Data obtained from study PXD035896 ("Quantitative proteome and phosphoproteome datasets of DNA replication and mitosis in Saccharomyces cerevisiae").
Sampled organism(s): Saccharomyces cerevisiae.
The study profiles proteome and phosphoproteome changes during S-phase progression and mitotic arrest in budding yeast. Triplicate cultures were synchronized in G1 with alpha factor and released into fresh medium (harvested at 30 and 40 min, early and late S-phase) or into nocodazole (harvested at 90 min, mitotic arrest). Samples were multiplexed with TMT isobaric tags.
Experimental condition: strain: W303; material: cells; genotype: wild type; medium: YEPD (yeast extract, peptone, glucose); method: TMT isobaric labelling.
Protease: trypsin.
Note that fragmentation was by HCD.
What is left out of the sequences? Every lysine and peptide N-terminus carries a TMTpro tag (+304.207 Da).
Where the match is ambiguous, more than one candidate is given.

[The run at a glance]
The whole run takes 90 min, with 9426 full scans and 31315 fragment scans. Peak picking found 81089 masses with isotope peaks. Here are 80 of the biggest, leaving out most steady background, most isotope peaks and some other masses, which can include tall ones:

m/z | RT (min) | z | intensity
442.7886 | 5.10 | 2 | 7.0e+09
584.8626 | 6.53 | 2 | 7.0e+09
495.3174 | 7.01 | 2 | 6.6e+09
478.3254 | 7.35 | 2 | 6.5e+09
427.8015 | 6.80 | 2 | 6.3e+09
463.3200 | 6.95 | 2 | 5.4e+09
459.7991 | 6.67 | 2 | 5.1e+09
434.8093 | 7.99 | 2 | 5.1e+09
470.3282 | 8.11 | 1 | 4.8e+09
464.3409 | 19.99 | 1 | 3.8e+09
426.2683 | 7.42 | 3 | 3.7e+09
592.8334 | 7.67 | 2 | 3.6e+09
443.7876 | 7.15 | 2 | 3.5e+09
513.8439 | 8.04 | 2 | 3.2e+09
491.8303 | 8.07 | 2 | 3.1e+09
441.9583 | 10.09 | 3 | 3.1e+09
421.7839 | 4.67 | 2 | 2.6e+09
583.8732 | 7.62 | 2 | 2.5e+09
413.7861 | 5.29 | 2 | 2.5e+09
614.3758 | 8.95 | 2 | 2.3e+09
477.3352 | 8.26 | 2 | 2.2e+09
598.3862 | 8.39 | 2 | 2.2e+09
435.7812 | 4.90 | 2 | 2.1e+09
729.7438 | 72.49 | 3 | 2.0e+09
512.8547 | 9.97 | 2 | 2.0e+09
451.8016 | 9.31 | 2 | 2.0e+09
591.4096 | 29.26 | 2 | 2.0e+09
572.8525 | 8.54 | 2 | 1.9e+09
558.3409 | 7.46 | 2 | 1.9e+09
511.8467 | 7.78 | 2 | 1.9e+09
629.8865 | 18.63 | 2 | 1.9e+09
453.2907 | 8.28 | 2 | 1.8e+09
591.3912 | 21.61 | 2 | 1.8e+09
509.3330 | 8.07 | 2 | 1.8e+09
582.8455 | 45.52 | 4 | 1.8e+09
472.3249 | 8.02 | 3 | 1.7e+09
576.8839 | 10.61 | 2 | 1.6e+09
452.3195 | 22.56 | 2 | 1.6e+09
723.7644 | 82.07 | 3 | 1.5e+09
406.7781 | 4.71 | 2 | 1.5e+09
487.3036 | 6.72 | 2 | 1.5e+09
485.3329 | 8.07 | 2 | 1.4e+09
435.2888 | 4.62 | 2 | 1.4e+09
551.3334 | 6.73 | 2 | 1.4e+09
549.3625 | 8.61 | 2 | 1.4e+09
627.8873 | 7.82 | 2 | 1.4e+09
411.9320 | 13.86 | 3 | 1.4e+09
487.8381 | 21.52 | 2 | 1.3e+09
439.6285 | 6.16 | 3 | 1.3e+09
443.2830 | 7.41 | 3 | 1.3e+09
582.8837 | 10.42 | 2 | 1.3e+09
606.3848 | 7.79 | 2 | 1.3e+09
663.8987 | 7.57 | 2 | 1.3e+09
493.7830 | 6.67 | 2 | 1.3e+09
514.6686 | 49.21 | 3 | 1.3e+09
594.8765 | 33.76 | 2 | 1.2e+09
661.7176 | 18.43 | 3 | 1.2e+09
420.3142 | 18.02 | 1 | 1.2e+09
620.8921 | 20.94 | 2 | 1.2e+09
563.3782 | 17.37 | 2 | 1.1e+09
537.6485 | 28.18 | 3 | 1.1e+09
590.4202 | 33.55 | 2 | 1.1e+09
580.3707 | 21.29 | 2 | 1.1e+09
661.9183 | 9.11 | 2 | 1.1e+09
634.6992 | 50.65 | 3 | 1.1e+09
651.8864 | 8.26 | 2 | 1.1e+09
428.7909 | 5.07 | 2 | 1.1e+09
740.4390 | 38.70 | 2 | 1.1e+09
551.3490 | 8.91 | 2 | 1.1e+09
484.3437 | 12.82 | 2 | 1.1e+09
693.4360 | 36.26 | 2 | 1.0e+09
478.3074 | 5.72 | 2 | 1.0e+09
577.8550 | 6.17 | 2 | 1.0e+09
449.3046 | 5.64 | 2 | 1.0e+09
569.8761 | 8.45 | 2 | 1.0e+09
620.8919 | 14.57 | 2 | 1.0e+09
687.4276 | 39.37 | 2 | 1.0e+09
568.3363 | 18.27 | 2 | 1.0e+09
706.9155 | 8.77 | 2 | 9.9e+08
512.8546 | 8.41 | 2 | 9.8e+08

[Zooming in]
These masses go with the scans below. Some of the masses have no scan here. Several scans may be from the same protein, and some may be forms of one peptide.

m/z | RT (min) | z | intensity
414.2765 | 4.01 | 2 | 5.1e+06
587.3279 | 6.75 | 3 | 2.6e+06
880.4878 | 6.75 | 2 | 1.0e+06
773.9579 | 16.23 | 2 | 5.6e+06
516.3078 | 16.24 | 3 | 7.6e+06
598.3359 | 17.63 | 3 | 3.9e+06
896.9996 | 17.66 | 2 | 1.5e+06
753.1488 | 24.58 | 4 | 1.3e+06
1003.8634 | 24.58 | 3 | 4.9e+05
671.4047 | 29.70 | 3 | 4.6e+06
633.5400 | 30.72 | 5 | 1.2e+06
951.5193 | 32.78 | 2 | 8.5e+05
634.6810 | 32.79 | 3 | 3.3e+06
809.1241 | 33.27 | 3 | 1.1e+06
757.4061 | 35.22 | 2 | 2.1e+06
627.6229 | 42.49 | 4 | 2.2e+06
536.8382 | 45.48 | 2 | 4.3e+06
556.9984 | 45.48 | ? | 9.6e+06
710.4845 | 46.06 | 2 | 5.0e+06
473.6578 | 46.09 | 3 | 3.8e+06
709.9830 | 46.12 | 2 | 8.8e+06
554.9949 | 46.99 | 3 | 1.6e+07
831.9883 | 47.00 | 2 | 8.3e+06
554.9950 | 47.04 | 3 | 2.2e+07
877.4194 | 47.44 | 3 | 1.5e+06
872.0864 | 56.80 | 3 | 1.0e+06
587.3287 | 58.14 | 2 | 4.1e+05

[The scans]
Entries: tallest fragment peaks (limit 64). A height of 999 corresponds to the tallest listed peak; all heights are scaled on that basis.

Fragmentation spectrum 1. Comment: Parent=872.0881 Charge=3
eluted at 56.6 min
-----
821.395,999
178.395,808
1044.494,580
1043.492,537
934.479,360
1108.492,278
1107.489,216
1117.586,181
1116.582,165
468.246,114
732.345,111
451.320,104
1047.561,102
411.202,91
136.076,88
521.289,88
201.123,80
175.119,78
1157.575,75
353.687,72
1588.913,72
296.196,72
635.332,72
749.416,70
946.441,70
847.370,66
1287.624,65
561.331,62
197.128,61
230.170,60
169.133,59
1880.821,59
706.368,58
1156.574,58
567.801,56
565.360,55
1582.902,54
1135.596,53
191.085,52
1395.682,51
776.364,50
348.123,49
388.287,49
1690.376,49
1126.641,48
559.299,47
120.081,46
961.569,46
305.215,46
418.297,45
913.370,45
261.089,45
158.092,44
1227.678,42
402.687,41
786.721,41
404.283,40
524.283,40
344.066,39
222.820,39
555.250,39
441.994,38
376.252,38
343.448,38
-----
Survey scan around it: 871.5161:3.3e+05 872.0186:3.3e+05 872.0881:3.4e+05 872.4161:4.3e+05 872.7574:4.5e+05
Candidate: TDNADILSMEIPVDM(+15.99)MQSAGR (about even, 45%); else TDNADILSMEIPVDMM(+15.99)QSAGR (about even, 40%)
Source protein: Small ribosomal subunit protein bS21m (MRP21, P38175)
Fragments explained for the leading candidate: [(175.119, "y1 +R"), (1107.489, "y10"), (521.289, "b2 +TD"), (635.332, "b3 +N"), (706.368, "b4 +A"), (821.395, "b5 +D"), (934.479, "b6 +I"), (1047.561, "b7 +L"), (158.092, "y1-17"), (732.345, "y7-64"), (847.370, "y8-64"), (1043.492, "y10-64"), (1156.574, "y11-64"), (946.441, "y17-17^2"), (1116.582, "b8-18"), (348.123, "int(SME)"), (305.215, "intact tag"), (1044.494, "y10-64 M+1"), (1108.492, "y10 M+1"), (1117.586, "b8-18 M+1"), (1157.575, "y11-64 M+1")]

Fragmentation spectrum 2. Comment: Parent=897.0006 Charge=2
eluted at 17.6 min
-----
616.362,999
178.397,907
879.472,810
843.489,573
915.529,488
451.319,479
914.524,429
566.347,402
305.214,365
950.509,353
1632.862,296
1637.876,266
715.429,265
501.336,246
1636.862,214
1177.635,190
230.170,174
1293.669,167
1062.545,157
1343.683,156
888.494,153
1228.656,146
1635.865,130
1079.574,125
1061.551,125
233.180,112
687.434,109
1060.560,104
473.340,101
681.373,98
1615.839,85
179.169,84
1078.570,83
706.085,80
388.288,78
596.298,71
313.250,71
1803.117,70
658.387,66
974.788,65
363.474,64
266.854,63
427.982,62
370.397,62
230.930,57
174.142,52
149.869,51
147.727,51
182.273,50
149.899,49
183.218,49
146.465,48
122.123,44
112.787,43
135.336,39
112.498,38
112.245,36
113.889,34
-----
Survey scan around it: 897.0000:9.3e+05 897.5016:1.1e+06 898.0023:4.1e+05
Candidate: PVDVQAPTDDK (almost certain, 99%)
Source protein: Nucleoporin NUP1 (NUP1, P20676)
Peaks accounted for: [(451.319, "y1 +K"), (566.347, "y2 +D"), (681.373, "y3 +D"), (879.472, "y5 +PT"), (950.509, "y6 +A"), (1078.570, "y7 +Q"), (1177.635, "y8 +V"), (501.336, "b2 +PV"), (616.362, "b3 +D"), (715.429, "b4 +V"), (843.489, "b5 +Q"), (914.524, "b6 +A"), (1060.560, "y7-18"), (1061.551, "y7-17"), (473.340, "a2"), (687.434, "a4"), (888.494, "precursor-17^2"), (305.214, "intact tag"), (915.529, "b6 M+1"), (1062.545, "y7-17 M+1")]

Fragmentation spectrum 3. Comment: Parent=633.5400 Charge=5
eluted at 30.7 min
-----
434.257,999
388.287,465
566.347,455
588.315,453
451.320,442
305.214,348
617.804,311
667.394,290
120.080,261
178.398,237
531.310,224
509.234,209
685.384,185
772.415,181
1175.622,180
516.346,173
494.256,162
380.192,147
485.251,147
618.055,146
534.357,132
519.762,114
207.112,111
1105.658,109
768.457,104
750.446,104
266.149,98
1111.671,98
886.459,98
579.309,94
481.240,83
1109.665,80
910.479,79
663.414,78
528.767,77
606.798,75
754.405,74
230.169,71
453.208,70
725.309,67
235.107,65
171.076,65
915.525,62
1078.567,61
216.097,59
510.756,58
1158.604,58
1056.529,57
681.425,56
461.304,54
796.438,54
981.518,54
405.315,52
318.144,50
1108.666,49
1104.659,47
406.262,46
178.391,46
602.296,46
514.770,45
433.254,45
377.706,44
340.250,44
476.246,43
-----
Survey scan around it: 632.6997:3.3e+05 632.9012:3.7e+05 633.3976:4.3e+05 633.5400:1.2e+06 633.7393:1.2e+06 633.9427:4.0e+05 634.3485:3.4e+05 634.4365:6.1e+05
Candidate: EPPGSNTSFSFTKPPANETDK (almost certain, 99%)
Source protein: Nucleoporin NUP1 (NUP1, P20676)
Peaks accounted for: [(451.320, "y1 +K"), (566.347, "y2 +D"), (667.394, "y3 +T"), (796.438, "y4 +E"), (910.479, "y5 +N"), (981.518, "y6 +A"), (1078.567, "y7 +P"), (1175.622, "y8 +P"), (588.315, "y8^2"), (434.257, "b1 +E"), (531.310, "b2 +P"), (685.384, "b4 +PG"), (772.415, "b5 +S"), (886.459, "b6 +N"), (1158.604, "y8-17"), (579.309, "y8-18^2"), (754.405, "b5-18"), (1056.529, "b8-18"), (406.262, "a1"), (207.112, "int(SF-28)"), (216.097, "int(NT)"), (235.107, "int(SF)"), (266.149, "int(PPA)"), (380.192, "int(PPAN)"), (453.208, "int(PPGSN)"), (509.234, "int(PPANE)"), (516.346, "int(TK-18)"), (534.357, "int(TK)"), (663.414, "int(FTK-18)"), (681.425, "int(FTK)"), (768.457, "int(SFTK)"), (120.080, "Imm-F"), (305.214, "intact tag")]

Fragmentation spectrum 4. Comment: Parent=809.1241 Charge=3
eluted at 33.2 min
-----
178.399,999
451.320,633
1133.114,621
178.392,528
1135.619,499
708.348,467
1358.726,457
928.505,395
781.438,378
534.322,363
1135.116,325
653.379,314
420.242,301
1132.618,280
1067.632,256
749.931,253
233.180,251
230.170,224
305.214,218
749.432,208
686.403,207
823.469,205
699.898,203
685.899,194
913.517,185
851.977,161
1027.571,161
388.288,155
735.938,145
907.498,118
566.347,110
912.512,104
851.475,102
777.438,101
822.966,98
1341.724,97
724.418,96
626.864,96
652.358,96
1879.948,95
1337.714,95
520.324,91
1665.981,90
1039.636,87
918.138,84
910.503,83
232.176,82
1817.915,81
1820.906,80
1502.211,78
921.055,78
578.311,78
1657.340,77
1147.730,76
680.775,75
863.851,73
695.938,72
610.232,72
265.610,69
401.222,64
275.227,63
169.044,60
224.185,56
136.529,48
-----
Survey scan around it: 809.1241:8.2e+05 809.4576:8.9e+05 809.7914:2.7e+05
Candidate: DASGKPSFVFGASDK (almost certain, 99%)
Source protein: Nucleoporin NUP1 (NUP1, P20676)
Peaks accounted for: [(451.320, "y1 +K"), (566.347, "y2 +D"), (653.379, "y3 +S"), (724.418, "y4 +A"), (781.438, "y5 +G"), (928.505, "y6 +F"), (1027.571, "y7 +V"), (1358.726, "y10 +PSF"), (420.242, "b1 +D"), (578.311, "b3 +AS"), (1067.632, "b5 +GK"), (534.322, "b5^2"), (699.898, "b8^2 +PSF"), (749.432, "b9^2 +V"), (822.966, "b10^2 +F"), (851.475, "b11^2 +G"), (910.503, "y6-18"), (1039.636, "a5"), (305.214, "intact tag"), (749.931, "b9^2 M+1"), (851.977, "b11^2 M+1")]

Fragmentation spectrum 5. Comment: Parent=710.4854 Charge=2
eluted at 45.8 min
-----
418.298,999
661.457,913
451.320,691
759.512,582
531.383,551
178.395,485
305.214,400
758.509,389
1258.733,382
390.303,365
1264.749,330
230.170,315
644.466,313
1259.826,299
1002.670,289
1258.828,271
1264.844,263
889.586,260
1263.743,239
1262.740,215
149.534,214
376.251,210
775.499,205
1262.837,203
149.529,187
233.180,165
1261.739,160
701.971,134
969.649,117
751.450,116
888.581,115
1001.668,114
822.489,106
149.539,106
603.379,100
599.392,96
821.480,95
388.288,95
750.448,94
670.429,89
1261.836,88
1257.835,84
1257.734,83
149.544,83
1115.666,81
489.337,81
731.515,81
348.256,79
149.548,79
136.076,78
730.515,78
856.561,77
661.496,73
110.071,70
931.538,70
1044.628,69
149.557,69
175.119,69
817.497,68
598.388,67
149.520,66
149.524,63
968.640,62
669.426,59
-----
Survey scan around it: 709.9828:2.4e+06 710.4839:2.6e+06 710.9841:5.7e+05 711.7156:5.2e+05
Candidate: IILNPIK at M+1 (highly likely, 95%)
Source protein: Small ribosomal subunit protein bS21m (MRP21, P38175)
Peaks accounted for: [(451.320, "y1 +K"), (661.457, "y3 +PI"), (775.499, "y4 +N"), (888.581, "y5 +L"), (1001.668, "y6 +I"), (418.298, "b1 +I"), (531.383, "b2 +I"), (644.466, "b3 +L"), (758.509, "b4 +N"), (968.640, "b6 +PI"), (390.303, "a1"), (730.515, "a4"), (305.214, "intact tag"), (731.515, "a4 M+1"), (759.512, "b4 M+1"), (889.586, "y5 M+1"), (969.649, "b6 M+1"), (1002.670, "y6 M+1")]

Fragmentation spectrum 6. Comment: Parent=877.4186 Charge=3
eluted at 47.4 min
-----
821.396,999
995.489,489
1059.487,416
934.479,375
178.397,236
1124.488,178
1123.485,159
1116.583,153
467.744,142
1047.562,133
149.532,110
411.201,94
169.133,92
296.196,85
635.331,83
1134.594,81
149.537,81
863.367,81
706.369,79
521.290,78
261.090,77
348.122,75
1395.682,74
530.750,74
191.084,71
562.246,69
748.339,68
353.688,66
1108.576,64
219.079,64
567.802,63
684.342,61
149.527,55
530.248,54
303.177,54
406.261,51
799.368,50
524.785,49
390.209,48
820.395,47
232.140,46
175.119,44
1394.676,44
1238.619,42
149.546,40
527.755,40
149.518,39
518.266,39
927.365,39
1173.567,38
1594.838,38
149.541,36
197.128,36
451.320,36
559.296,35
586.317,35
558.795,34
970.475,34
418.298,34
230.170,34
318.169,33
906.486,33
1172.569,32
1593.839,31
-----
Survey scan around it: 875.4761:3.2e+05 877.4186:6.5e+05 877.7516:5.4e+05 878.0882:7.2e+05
Candidate: TDNADILSMEIPVDM(+15.99)M(+15.99)QSAGR (almost certain, 99%)
Source protein: Small ribosomal subunit protein bS21m (MRP21, P38175)
Peaks accounted for: [(175.119, "y1 +R"), (232.140, "y2 +G"), (303.177, "y3 +A"), (390.209, "y4 +S"), (518.266, "y5 +Q"), (927.365, "y8 +DM(+15.99)M(+15.99)"), (1123.485, "y10 +PV"), (562.246, "y10^2"), (406.261, "b1 +T"), (521.290, "b2 +D"), (635.331, "b3 +N"), (706.369, "b4 +A"), (821.396, "b5 +D"), (934.479, "b6 +I"), (1047.562, "b7 +L"), (1134.594, "b8 +S"), (1394.676, "b10 +ME"), (748.339, "y7-64"), (863.367, "y8-64"), (1059.487, "y10-64"), (530.248, "y10-64^2"), (1172.569, "y11-64"), (1116.583, "b8-18"), (906.486, "a6"), (169.133, "int(PV-28)"), (191.084, "int(SM-28)"), (197.128, "int(PV)"), (219.079, "int(SM)"), (261.090, "int(ME)"), (348.122, "int(SME)"), (1124.488, "y10 M+1"), (1173.567, "y11-64 M+1"), (1395.682, "b10 M+1")]

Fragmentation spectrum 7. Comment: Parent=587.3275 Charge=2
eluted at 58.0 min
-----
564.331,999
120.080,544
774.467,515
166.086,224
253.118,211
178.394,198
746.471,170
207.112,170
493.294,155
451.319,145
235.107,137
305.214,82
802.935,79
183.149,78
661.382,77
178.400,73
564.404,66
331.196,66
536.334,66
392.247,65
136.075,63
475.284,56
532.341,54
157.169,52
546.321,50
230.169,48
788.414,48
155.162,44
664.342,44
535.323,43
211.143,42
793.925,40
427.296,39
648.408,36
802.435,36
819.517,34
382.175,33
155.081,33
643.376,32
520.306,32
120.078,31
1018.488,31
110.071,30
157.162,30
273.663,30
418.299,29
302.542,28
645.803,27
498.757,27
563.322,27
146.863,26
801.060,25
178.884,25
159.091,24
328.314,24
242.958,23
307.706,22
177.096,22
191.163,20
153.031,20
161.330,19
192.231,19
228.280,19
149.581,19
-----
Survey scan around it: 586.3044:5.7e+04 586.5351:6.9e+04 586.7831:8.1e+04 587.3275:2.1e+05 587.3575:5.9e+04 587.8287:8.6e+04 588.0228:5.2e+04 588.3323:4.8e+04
Candidate: STAPIFSF (almost certain, 99%)
Source protein: Nucleoporin NUP1 (NUP1, P20676)
Peaks accounted for: [(166.086, "y1 +F"), (253.118, "y2 +S"), (392.247, "b1 +S"), (493.294, "b2 +T"), (564.331, "b3 +A"), (661.382, "b4 +P"), (774.467, "b5 +I"), (235.107, "y2-18"), (382.175, "y3-18"), (475.284, "b2-18"), (546.321, "b3-18"), (643.376, "b4-18"), (536.334, "a3"), (746.471, "a5"), (183.149, "int(PI-28)"), (211.143, "int(PI)"), (120.080, "Imm-F"), (305.214, "intact tag")]

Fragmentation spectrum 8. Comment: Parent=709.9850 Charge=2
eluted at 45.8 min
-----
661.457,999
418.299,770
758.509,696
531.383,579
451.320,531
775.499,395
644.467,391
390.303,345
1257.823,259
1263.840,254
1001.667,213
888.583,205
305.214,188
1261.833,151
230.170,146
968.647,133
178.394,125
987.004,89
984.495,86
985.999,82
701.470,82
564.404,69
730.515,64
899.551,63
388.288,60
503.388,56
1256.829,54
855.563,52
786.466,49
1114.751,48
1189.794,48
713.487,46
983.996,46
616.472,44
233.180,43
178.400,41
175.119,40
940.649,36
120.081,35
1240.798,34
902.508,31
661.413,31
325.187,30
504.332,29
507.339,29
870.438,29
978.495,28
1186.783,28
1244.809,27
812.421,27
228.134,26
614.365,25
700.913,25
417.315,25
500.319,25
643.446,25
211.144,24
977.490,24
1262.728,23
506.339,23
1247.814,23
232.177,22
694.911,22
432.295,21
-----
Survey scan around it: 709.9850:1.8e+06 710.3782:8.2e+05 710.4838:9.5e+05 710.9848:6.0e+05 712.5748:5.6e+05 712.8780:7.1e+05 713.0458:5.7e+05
Candidate: IILNPIK (almost certain, 99%)
Source protein: Small ribosomal subunit protein bS21m (MRP21, P38175)
Peaks accounted for: [(451.320, "y1 +K"), (564.404, "y2 +I"), (661.457, "y3 +P"), (775.499, "y4 +N"), (888.583, "y5 +L"), (1001.667, "y6 +I"), (418.299, "b1 +I"), (531.383, "b2 +I"), (644.467, "b3 +L"), (758.509, "b4 +N"), (855.563, "b5 +P"), (968.647, "b6 +I"), (643.446, "y3-18"), (390.303, "a1"), (503.388, "a2"), (616.472, "a3"), (730.515, "a4"), (940.649, "a6"), (701.470, "precursor-17^2"), (211.144, "int(PI)"), (228.134, "int(LN)"), (325.187, "int(LNP)"), (305.214, "intact tag")]

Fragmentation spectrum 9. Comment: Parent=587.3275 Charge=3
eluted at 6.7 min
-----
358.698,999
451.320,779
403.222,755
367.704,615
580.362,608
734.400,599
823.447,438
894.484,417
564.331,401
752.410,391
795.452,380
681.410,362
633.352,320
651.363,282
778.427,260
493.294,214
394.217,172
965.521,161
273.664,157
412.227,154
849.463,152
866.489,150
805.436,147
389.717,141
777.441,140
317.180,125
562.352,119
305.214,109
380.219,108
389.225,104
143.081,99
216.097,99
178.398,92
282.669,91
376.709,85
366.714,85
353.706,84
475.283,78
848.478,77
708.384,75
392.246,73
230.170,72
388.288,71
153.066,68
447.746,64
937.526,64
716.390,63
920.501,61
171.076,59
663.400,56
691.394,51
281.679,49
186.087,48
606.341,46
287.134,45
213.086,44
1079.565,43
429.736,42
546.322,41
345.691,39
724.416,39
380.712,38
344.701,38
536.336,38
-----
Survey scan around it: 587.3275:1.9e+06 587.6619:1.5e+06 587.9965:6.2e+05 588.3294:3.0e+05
Candidate: STASTAAANTEK (almost certain, 99%)
Source protein: Nucleoporin NUP1 (NUP1, P20676)
Peaks accounted for: [(451.320, "y1 +K"), (580.362, "y2 +E"), (681.410, "y3 +T"), (795.452, "y4 +N"), (866.489, "y5 +A"), (937.526, "y6 +A"), (392.246, "b1 +S"), (493.294, "b2 +T"), (564.331, "b3 +A"), (651.363, "b4 +S"), (752.410, "b5 +T"), (823.447, "b6 +A"), (894.484, "b7 +A"), (965.521, "b8 +A"), (1079.565, "b9 +N"), (562.352, "y2-18"), (281.679, "y2-18^2"), (663.400, "y3-18"), (777.441, "y4-18"), (778.427, "y4-17"), (389.225, "y4-18^2"), (389.717, "y4-17^2"), (848.478, "y5-18"), (849.463, "y5-17"), (920.501, "y6-17"), (475.283, "b2-18"), (546.322, "b3-18"), (633.352, "b4-18"), (734.400, "b5-18"), (805.436, "b6-18"), (536.336, "a3"), (724.416, "a5"), (143.081, "int(AA)"), (186.087, "int(AN)"), (216.097, "int(NT)"), (287.134, "int(ANT)"), (305.214, "intact tag")]

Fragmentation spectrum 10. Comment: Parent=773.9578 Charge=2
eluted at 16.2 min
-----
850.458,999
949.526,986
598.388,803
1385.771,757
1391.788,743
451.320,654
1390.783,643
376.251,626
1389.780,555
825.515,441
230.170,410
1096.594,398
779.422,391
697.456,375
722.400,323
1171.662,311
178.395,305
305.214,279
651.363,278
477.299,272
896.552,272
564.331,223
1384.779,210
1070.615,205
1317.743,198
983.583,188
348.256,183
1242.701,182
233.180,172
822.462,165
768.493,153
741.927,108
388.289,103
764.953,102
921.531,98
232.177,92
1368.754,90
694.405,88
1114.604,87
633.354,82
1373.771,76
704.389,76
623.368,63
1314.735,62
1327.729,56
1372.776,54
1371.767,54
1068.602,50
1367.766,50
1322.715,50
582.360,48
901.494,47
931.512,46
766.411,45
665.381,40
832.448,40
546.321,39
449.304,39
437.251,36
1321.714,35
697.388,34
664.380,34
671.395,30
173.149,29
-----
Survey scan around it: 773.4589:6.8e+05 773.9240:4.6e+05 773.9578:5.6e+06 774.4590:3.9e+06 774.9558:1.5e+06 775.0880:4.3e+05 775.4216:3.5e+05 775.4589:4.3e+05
Candidate: ATSSAGAVFK (almost certain, 99%)
Source protein: Nucleoporin NUP1 (NUP1, P20676)
Peaks accounted for: [(451.320, "y1 +K"), (598.388, "y2 +F"), (697.456, "y3 +V"), (768.493, "y4 +A"), (825.515, "y5 +G"), (896.552, "y6 +A"), (983.583, "y7 +S"), (1070.615, "y8 +S"), (1171.662, "y9 +T"), (376.251, "b1 +A"), (477.299, "b2 +T"), (564.331, "b3 +S"), (651.363, "b4 +S"), (722.400, "b5 +A"), (779.422, "b6 +G"), (850.458, "b7 +A"), (949.526, "b8 +V"), (1096.594, "b9 +F"), (546.321, "b3-18"), (633.354, "b4-18"), (704.389, "b5-18"), (832.448, "b7-18"), (931.512, "b8-18"), (348.256, "a1"), (449.304, "a2"), (623.368, "a4"), (694.405, "a5"), (822.462, "a7"), (921.531, "a8"), (1068.602, "a9"), (764.953, "precursor-18^2"), (305.214, "intact tag")]

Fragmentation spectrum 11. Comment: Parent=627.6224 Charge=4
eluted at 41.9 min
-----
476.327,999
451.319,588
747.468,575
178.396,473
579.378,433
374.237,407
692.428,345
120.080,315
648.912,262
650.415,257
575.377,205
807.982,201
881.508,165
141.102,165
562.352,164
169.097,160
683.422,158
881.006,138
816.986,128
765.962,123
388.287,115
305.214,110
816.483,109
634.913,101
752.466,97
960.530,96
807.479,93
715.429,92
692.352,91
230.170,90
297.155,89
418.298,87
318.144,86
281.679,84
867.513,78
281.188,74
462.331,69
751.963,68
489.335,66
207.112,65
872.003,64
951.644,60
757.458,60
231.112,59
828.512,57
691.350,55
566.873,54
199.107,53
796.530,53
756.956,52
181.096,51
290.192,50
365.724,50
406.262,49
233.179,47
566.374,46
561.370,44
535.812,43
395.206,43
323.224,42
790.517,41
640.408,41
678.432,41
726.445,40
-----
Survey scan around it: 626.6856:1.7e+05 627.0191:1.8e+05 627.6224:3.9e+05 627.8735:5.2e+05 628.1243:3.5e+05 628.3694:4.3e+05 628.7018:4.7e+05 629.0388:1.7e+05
Candidate: TLKPTFSFTEPAQK (almost certain, 99%)
Source protein: Nucleoporin NUP1 (NUP1, P20676)
Peaks accounted for: [(451.319, "y1 +K"), (579.378, "y2 +Q"), (290.192, "y2^2"), (650.415, "y3 +A"), (747.468, "y4 +P"), (374.237, "y4^2"), (406.262, "b1 +T"), (951.644, "b3 +LK"), (476.327, "b3^2"), (575.377, "b5^2 +PT"), (648.912, "b6^2 +F"), (692.428, "b7^2 +S"), (765.962, "b8^2 +F"), (816.483, "b9^2 +T"), (881.006, "b10^2 +E"), (561.370, "y2-18"), (562.352, "y2-17"), (281.679, "y2-17^2"), (365.724, "y4-17^2"), (960.530, "y6-17"), (566.374, "b5-18^2"), (683.422, "b7-18^2"), (756.956, "b8-18^2"), (807.479, "b9-18^2"), (872.003, "b10-18^2"), (141.102, "int(PA-28)"), (169.097, "int(PA)"), (181.096, "int(PT-18)"), (199.107, "int(PT)"), (297.155, "int(PAQ)"), (120.080, "Imm-F"), (305.214, "intact tag"), (566.873, "b5-18^2 M+1"), (757.458, "b8-18^2 M+1"), (816.986, "b9^2 M+1"), (881.508, "b10^2 M+1")]

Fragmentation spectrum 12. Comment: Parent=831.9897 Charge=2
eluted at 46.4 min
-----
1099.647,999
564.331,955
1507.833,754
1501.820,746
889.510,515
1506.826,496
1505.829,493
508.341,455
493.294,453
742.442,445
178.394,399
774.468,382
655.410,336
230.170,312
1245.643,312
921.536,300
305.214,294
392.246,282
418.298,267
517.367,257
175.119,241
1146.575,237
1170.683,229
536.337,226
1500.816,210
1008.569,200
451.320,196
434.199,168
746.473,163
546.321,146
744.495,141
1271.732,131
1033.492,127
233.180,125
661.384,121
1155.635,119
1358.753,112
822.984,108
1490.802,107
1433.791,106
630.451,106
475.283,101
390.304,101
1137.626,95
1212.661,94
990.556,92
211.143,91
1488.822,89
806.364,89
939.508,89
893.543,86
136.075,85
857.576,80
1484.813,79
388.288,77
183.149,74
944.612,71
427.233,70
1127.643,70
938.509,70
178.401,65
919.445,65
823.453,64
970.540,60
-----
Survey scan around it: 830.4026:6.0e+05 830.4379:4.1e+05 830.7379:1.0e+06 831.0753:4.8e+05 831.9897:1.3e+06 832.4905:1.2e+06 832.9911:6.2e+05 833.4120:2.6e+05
Relative to scan 7, the neutral mass is about 489.32 Da heavier. Shared peaks include scan 7's b1, b2, b3, b4 and b5. Moved by the same mass: that scan's y1 to 655.410 (y3 here), y2 to 742.442 (y4 here).
Candidate: STAPIFSFGK (almost certain, 99%)
Source protein: Nucleoporin NUP1 (NUP1, P20676)
Peaks accounted for: [(451.320, "y1 +K"), (508.341, "y2 +G"), (655.410, "y3 +F"), (742.442, "y4 +S"), (889.510, "y5 +F"), (1099.647, "y7 +PI"), (1170.683, "y8 +A"), (1271.732, "y9 +T"), (392.246, "b1 +S"), (493.294, "b2 +T"), (564.331, "b3 +A"), (661.384, "b4 +P"), (774.468, "b5 +I"), (921.536, "b6 +F"), (1008.569, "b7 +S"), (1155.635, "b8 +F"), (1212.661, "b9 +G"), (475.283, "b2-18"), (546.321, "b3-18"), (990.556, "b7-18"), (1137.626, "b8-18"), (536.337, "a3"), (746.473, "a5"), (893.543, "a6"), (1127.643, "a8"), (822.984, "precursor-18^2"), (183.149, "int(PI-28)"), (211.143, "int(PI)"), (305.214, "intact tag")]

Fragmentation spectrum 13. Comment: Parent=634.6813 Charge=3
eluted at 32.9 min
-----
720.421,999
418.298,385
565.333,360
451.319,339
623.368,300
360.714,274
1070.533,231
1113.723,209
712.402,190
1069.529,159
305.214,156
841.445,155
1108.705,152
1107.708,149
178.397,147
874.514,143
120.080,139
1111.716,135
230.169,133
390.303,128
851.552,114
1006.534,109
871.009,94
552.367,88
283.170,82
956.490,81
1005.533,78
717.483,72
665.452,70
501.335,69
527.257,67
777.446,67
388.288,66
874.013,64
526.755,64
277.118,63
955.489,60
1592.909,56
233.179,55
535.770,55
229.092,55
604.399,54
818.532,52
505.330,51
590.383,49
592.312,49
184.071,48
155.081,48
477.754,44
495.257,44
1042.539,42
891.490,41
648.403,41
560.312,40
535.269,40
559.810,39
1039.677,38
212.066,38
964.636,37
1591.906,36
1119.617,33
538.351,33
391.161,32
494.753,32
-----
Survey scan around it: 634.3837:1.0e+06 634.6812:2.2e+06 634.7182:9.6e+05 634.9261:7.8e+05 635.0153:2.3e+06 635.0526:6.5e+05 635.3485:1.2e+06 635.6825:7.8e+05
Candidate: IM(+15.99)FENNIPGDK (almost certain, 99%)
Source protein: Small ribosomal subunit protein bS21m (MRP21, P38175)
Peaks accounted for: [(451.319, "y1 +K"), (623.368, "y3 +GD"), (720.421, "y4 +P"), (360.714, "y4^2"), (418.298, "b1 +I"), (565.333, "b2 +M(+15.99)"), (712.402, "b3 +F"), (841.445, "b4 +E"), (955.489, "b5 +N"), (1069.529, "b6 +N"), (501.335, "b2-64"), (648.403, "b3-64"), (777.446, "b4-64"), (891.490, "b5-64"), (1005.533, "b6-64"), (390.303, "a1"), (155.081, "int(PG)"), (229.092, "int(NN)"), (277.118, "int(FE)"), (391.161, "int(FEN)"), (120.080, "Imm-F"), (305.214, "intact tag")]

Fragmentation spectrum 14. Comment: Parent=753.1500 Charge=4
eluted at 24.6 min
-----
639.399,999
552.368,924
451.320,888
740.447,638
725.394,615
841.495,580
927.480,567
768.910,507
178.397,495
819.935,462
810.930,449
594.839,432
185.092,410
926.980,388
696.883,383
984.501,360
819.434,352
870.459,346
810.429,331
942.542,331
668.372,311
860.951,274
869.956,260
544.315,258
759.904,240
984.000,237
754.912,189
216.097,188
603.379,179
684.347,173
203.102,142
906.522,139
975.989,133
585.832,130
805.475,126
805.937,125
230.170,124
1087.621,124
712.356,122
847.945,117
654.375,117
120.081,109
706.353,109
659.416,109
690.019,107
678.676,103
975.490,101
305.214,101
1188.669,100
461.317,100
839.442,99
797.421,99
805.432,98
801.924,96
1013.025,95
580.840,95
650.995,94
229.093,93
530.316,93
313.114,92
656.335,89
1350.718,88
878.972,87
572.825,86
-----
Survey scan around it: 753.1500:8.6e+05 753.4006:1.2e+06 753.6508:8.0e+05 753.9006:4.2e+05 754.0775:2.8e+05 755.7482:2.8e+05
Candidate: RPTPPSFTFGGSTTNNTTTTSTK (almost certain, 99%)
Source protein: Nucleoporin NUP1 (NUP1, P20676)
Peaks accounted for: [(451.320, "y1 +K"), (552.368, "y2 +T"), (639.399, "y3 +S"), (740.447, "y4 +T"), (841.495, "y5 +T"), (942.542, "y6 +T"), (461.317, "b1 +R"), (659.416, "b3 +PT"), (1087.621, "b7"), (544.315, "b7^2"), (1188.669, "b8 +T"), (594.839, "b8^2"), (668.372, "b9^2 +F"), (696.883, "b10^2 +G"), (725.394, "b11^2 +G"), (768.910, "b12^2 +S"), (819.434, "b13^2 +T"), (869.956, "b14^2 +T"), (926.980, "b15^2 +N"), (984.000, "b16^2 +N"), (585.832, "b8-18^2"), (759.904, "b12-18^2"), (810.429, "b13-18^2"), (860.951, "b14-18^2"), (975.490, "b16-17^2"), (185.092, "int(PS)"), (203.102, "int(TT)"), (216.097, "int(TN)"), (229.093, "int(NN)"), (120.081, "Imm-F"), (305.214, "intact tag"), (810.930, "b13-18^2 M+1"), (819.935, "b13^2 M+1"), (870.459, "b14^2 M+1"), (927.480, "b15^2 M+1"), (975.989, "b16-17^2 M+1"), (984.501, "b16^2 M+1")]

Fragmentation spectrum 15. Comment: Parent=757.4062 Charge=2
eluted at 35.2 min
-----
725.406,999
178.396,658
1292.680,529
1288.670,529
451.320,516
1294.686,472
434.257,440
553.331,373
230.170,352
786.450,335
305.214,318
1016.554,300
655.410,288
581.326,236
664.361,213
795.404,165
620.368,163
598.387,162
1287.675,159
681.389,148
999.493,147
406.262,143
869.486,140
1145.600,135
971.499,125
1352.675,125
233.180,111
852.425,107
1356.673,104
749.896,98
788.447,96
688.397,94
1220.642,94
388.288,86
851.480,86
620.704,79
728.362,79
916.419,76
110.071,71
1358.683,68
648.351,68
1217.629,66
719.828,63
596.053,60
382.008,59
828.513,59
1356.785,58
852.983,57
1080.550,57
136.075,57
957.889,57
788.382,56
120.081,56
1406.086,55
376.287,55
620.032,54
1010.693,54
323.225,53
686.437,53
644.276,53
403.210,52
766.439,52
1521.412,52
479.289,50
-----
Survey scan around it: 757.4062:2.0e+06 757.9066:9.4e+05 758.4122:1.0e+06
Candidate: EFM(+15.99)MGFK (almost certain, 99%)
Source protein: Small ribosomal subunit protein bS21m (MRP21, P38175)
Peaks accounted for: [(451.320, "y1 +K"), (598.387, "y2 +F"), (655.410, "y3 +G"), (786.450, "y4 +M"), (1080.550, "y6 +FM(+15.99)"), (434.257, "b1 +E"), (581.326, "b2 +F"), (728.362, "b3 +M(+15.99)"), (916.419, "b5 +MG"), (869.486, "y5-64"), (1016.554, "y6-64"), (664.361, "b3-64"), (795.404, "b4-64"), (852.425, "b5-64"), (999.493, "b6-64"), (406.262, "a1"), (553.331, "a2"), (725.406, "precursor-64^2"), (120.081, "Imm-F"), (305.214, "intact tag")]

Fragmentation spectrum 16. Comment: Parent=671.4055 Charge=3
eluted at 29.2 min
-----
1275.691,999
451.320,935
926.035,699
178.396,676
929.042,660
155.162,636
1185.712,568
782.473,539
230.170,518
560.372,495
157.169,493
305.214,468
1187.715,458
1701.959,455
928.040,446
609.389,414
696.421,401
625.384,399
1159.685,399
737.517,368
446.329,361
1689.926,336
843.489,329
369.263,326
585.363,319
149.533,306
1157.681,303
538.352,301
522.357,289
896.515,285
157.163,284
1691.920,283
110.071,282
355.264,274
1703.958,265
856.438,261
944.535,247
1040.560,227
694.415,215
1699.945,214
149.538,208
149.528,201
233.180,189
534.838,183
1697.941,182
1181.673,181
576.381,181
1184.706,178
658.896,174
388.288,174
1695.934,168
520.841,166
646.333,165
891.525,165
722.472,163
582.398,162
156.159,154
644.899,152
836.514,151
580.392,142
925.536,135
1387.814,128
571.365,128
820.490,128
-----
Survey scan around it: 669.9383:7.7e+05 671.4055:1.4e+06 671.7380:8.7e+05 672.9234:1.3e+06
Candidate: KPSFTFASSK (almost certain, 99%)
Source protein: Nucleoporin NUP1 (NUP1, P20676)
Peaks accounted for: [(451.320, "y1 +K"), (538.352, "y2 +S"), (625.384, "y3 +S"), (696.421, "y4 +A"), (843.489, "y5 +F"), (944.535, "y6 +T"), (1275.691, "y9 +PSF"), (737.517, "b1 +K"), (369.263, "b1^2"), (534.838, "b4^2 +PSF"), (585.363, "b5^2 +T"), (658.896, "b6^2 +F"), (1387.814, "b7 +A"), (694.415, "b7^2"), (305.214, "intact tag")]

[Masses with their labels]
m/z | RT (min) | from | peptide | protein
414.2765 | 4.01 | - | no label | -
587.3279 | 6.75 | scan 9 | STASTAAANTEK | NUP1
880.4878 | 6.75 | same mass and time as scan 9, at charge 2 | STASTAAANTEK | NUP1
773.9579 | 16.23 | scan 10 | ATSSAGAVFK | NUP1
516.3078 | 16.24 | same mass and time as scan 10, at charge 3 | ATSSAGAVFK | NUP1
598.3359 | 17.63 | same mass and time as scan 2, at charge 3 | PVDVQAPTDDK | NUP1
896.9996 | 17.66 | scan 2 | PVDVQAPTDDK | NUP1
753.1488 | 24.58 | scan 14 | RPTPPSFTFGGSTTNNTTTTSTK | NUP1
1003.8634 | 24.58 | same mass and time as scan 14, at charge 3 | RPTPPSFTFGGSTTNNTTTTSTK | NUP1
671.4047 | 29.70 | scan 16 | KPSFTFASSK | NUP1
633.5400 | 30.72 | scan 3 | EPPGSNTSFSFTKPPANETDK | NUP1
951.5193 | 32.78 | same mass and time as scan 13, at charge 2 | IM(+15.99)FENNIPGDK | MRP21
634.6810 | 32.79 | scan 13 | IM(+15.99)FENNIPGDK | MRP21
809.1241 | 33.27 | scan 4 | DASGKPSFVFGASDK | NUP1
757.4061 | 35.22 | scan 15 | EFM(+15.99)MGFK | MRP21
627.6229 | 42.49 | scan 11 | TLKPTFSFTEPAQK | NUP1
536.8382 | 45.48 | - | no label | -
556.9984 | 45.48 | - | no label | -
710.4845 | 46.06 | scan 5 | IILNPIK at M+1 | MRP21
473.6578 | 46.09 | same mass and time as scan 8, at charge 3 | IILNPIK | MRP21
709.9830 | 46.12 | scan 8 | IILNPIK | MRP21
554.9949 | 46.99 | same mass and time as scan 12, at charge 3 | STAPIFSFGK | NUP1
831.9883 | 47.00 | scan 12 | STAPIFSFGK | NUP1
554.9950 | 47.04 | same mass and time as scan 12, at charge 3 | STAPIFSFGK | NUP1
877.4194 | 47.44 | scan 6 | TDNADILSMEIPVDM(+15.99)M(+15.99)QSAGR | MRP21
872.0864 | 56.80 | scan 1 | TDNADILSMEIPVDM(+15.99)MQSAGR (site uncertain) | MRP21
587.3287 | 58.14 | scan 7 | STAPIFSF | NUP1

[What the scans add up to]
- Scans 1, 5, 6, 8, 13 and 15: 4 peptides of Small ribosomal subunit protein bS21m (MRP21, P38175). These scans cover residues 33-39, 56-76, 123-133 and 157-163 of its 177 residues.
- Scans 2, 3, 4, 7, 9, 10, 11, 12, 14 and 16: 10 peptides of Nucleoporin NUP1 (NUP1, P20676). These scans cover residues 353-362, 443-452, 503-517, 620-644, 654-663, 681-724 and 737-748 of its 1076 residues.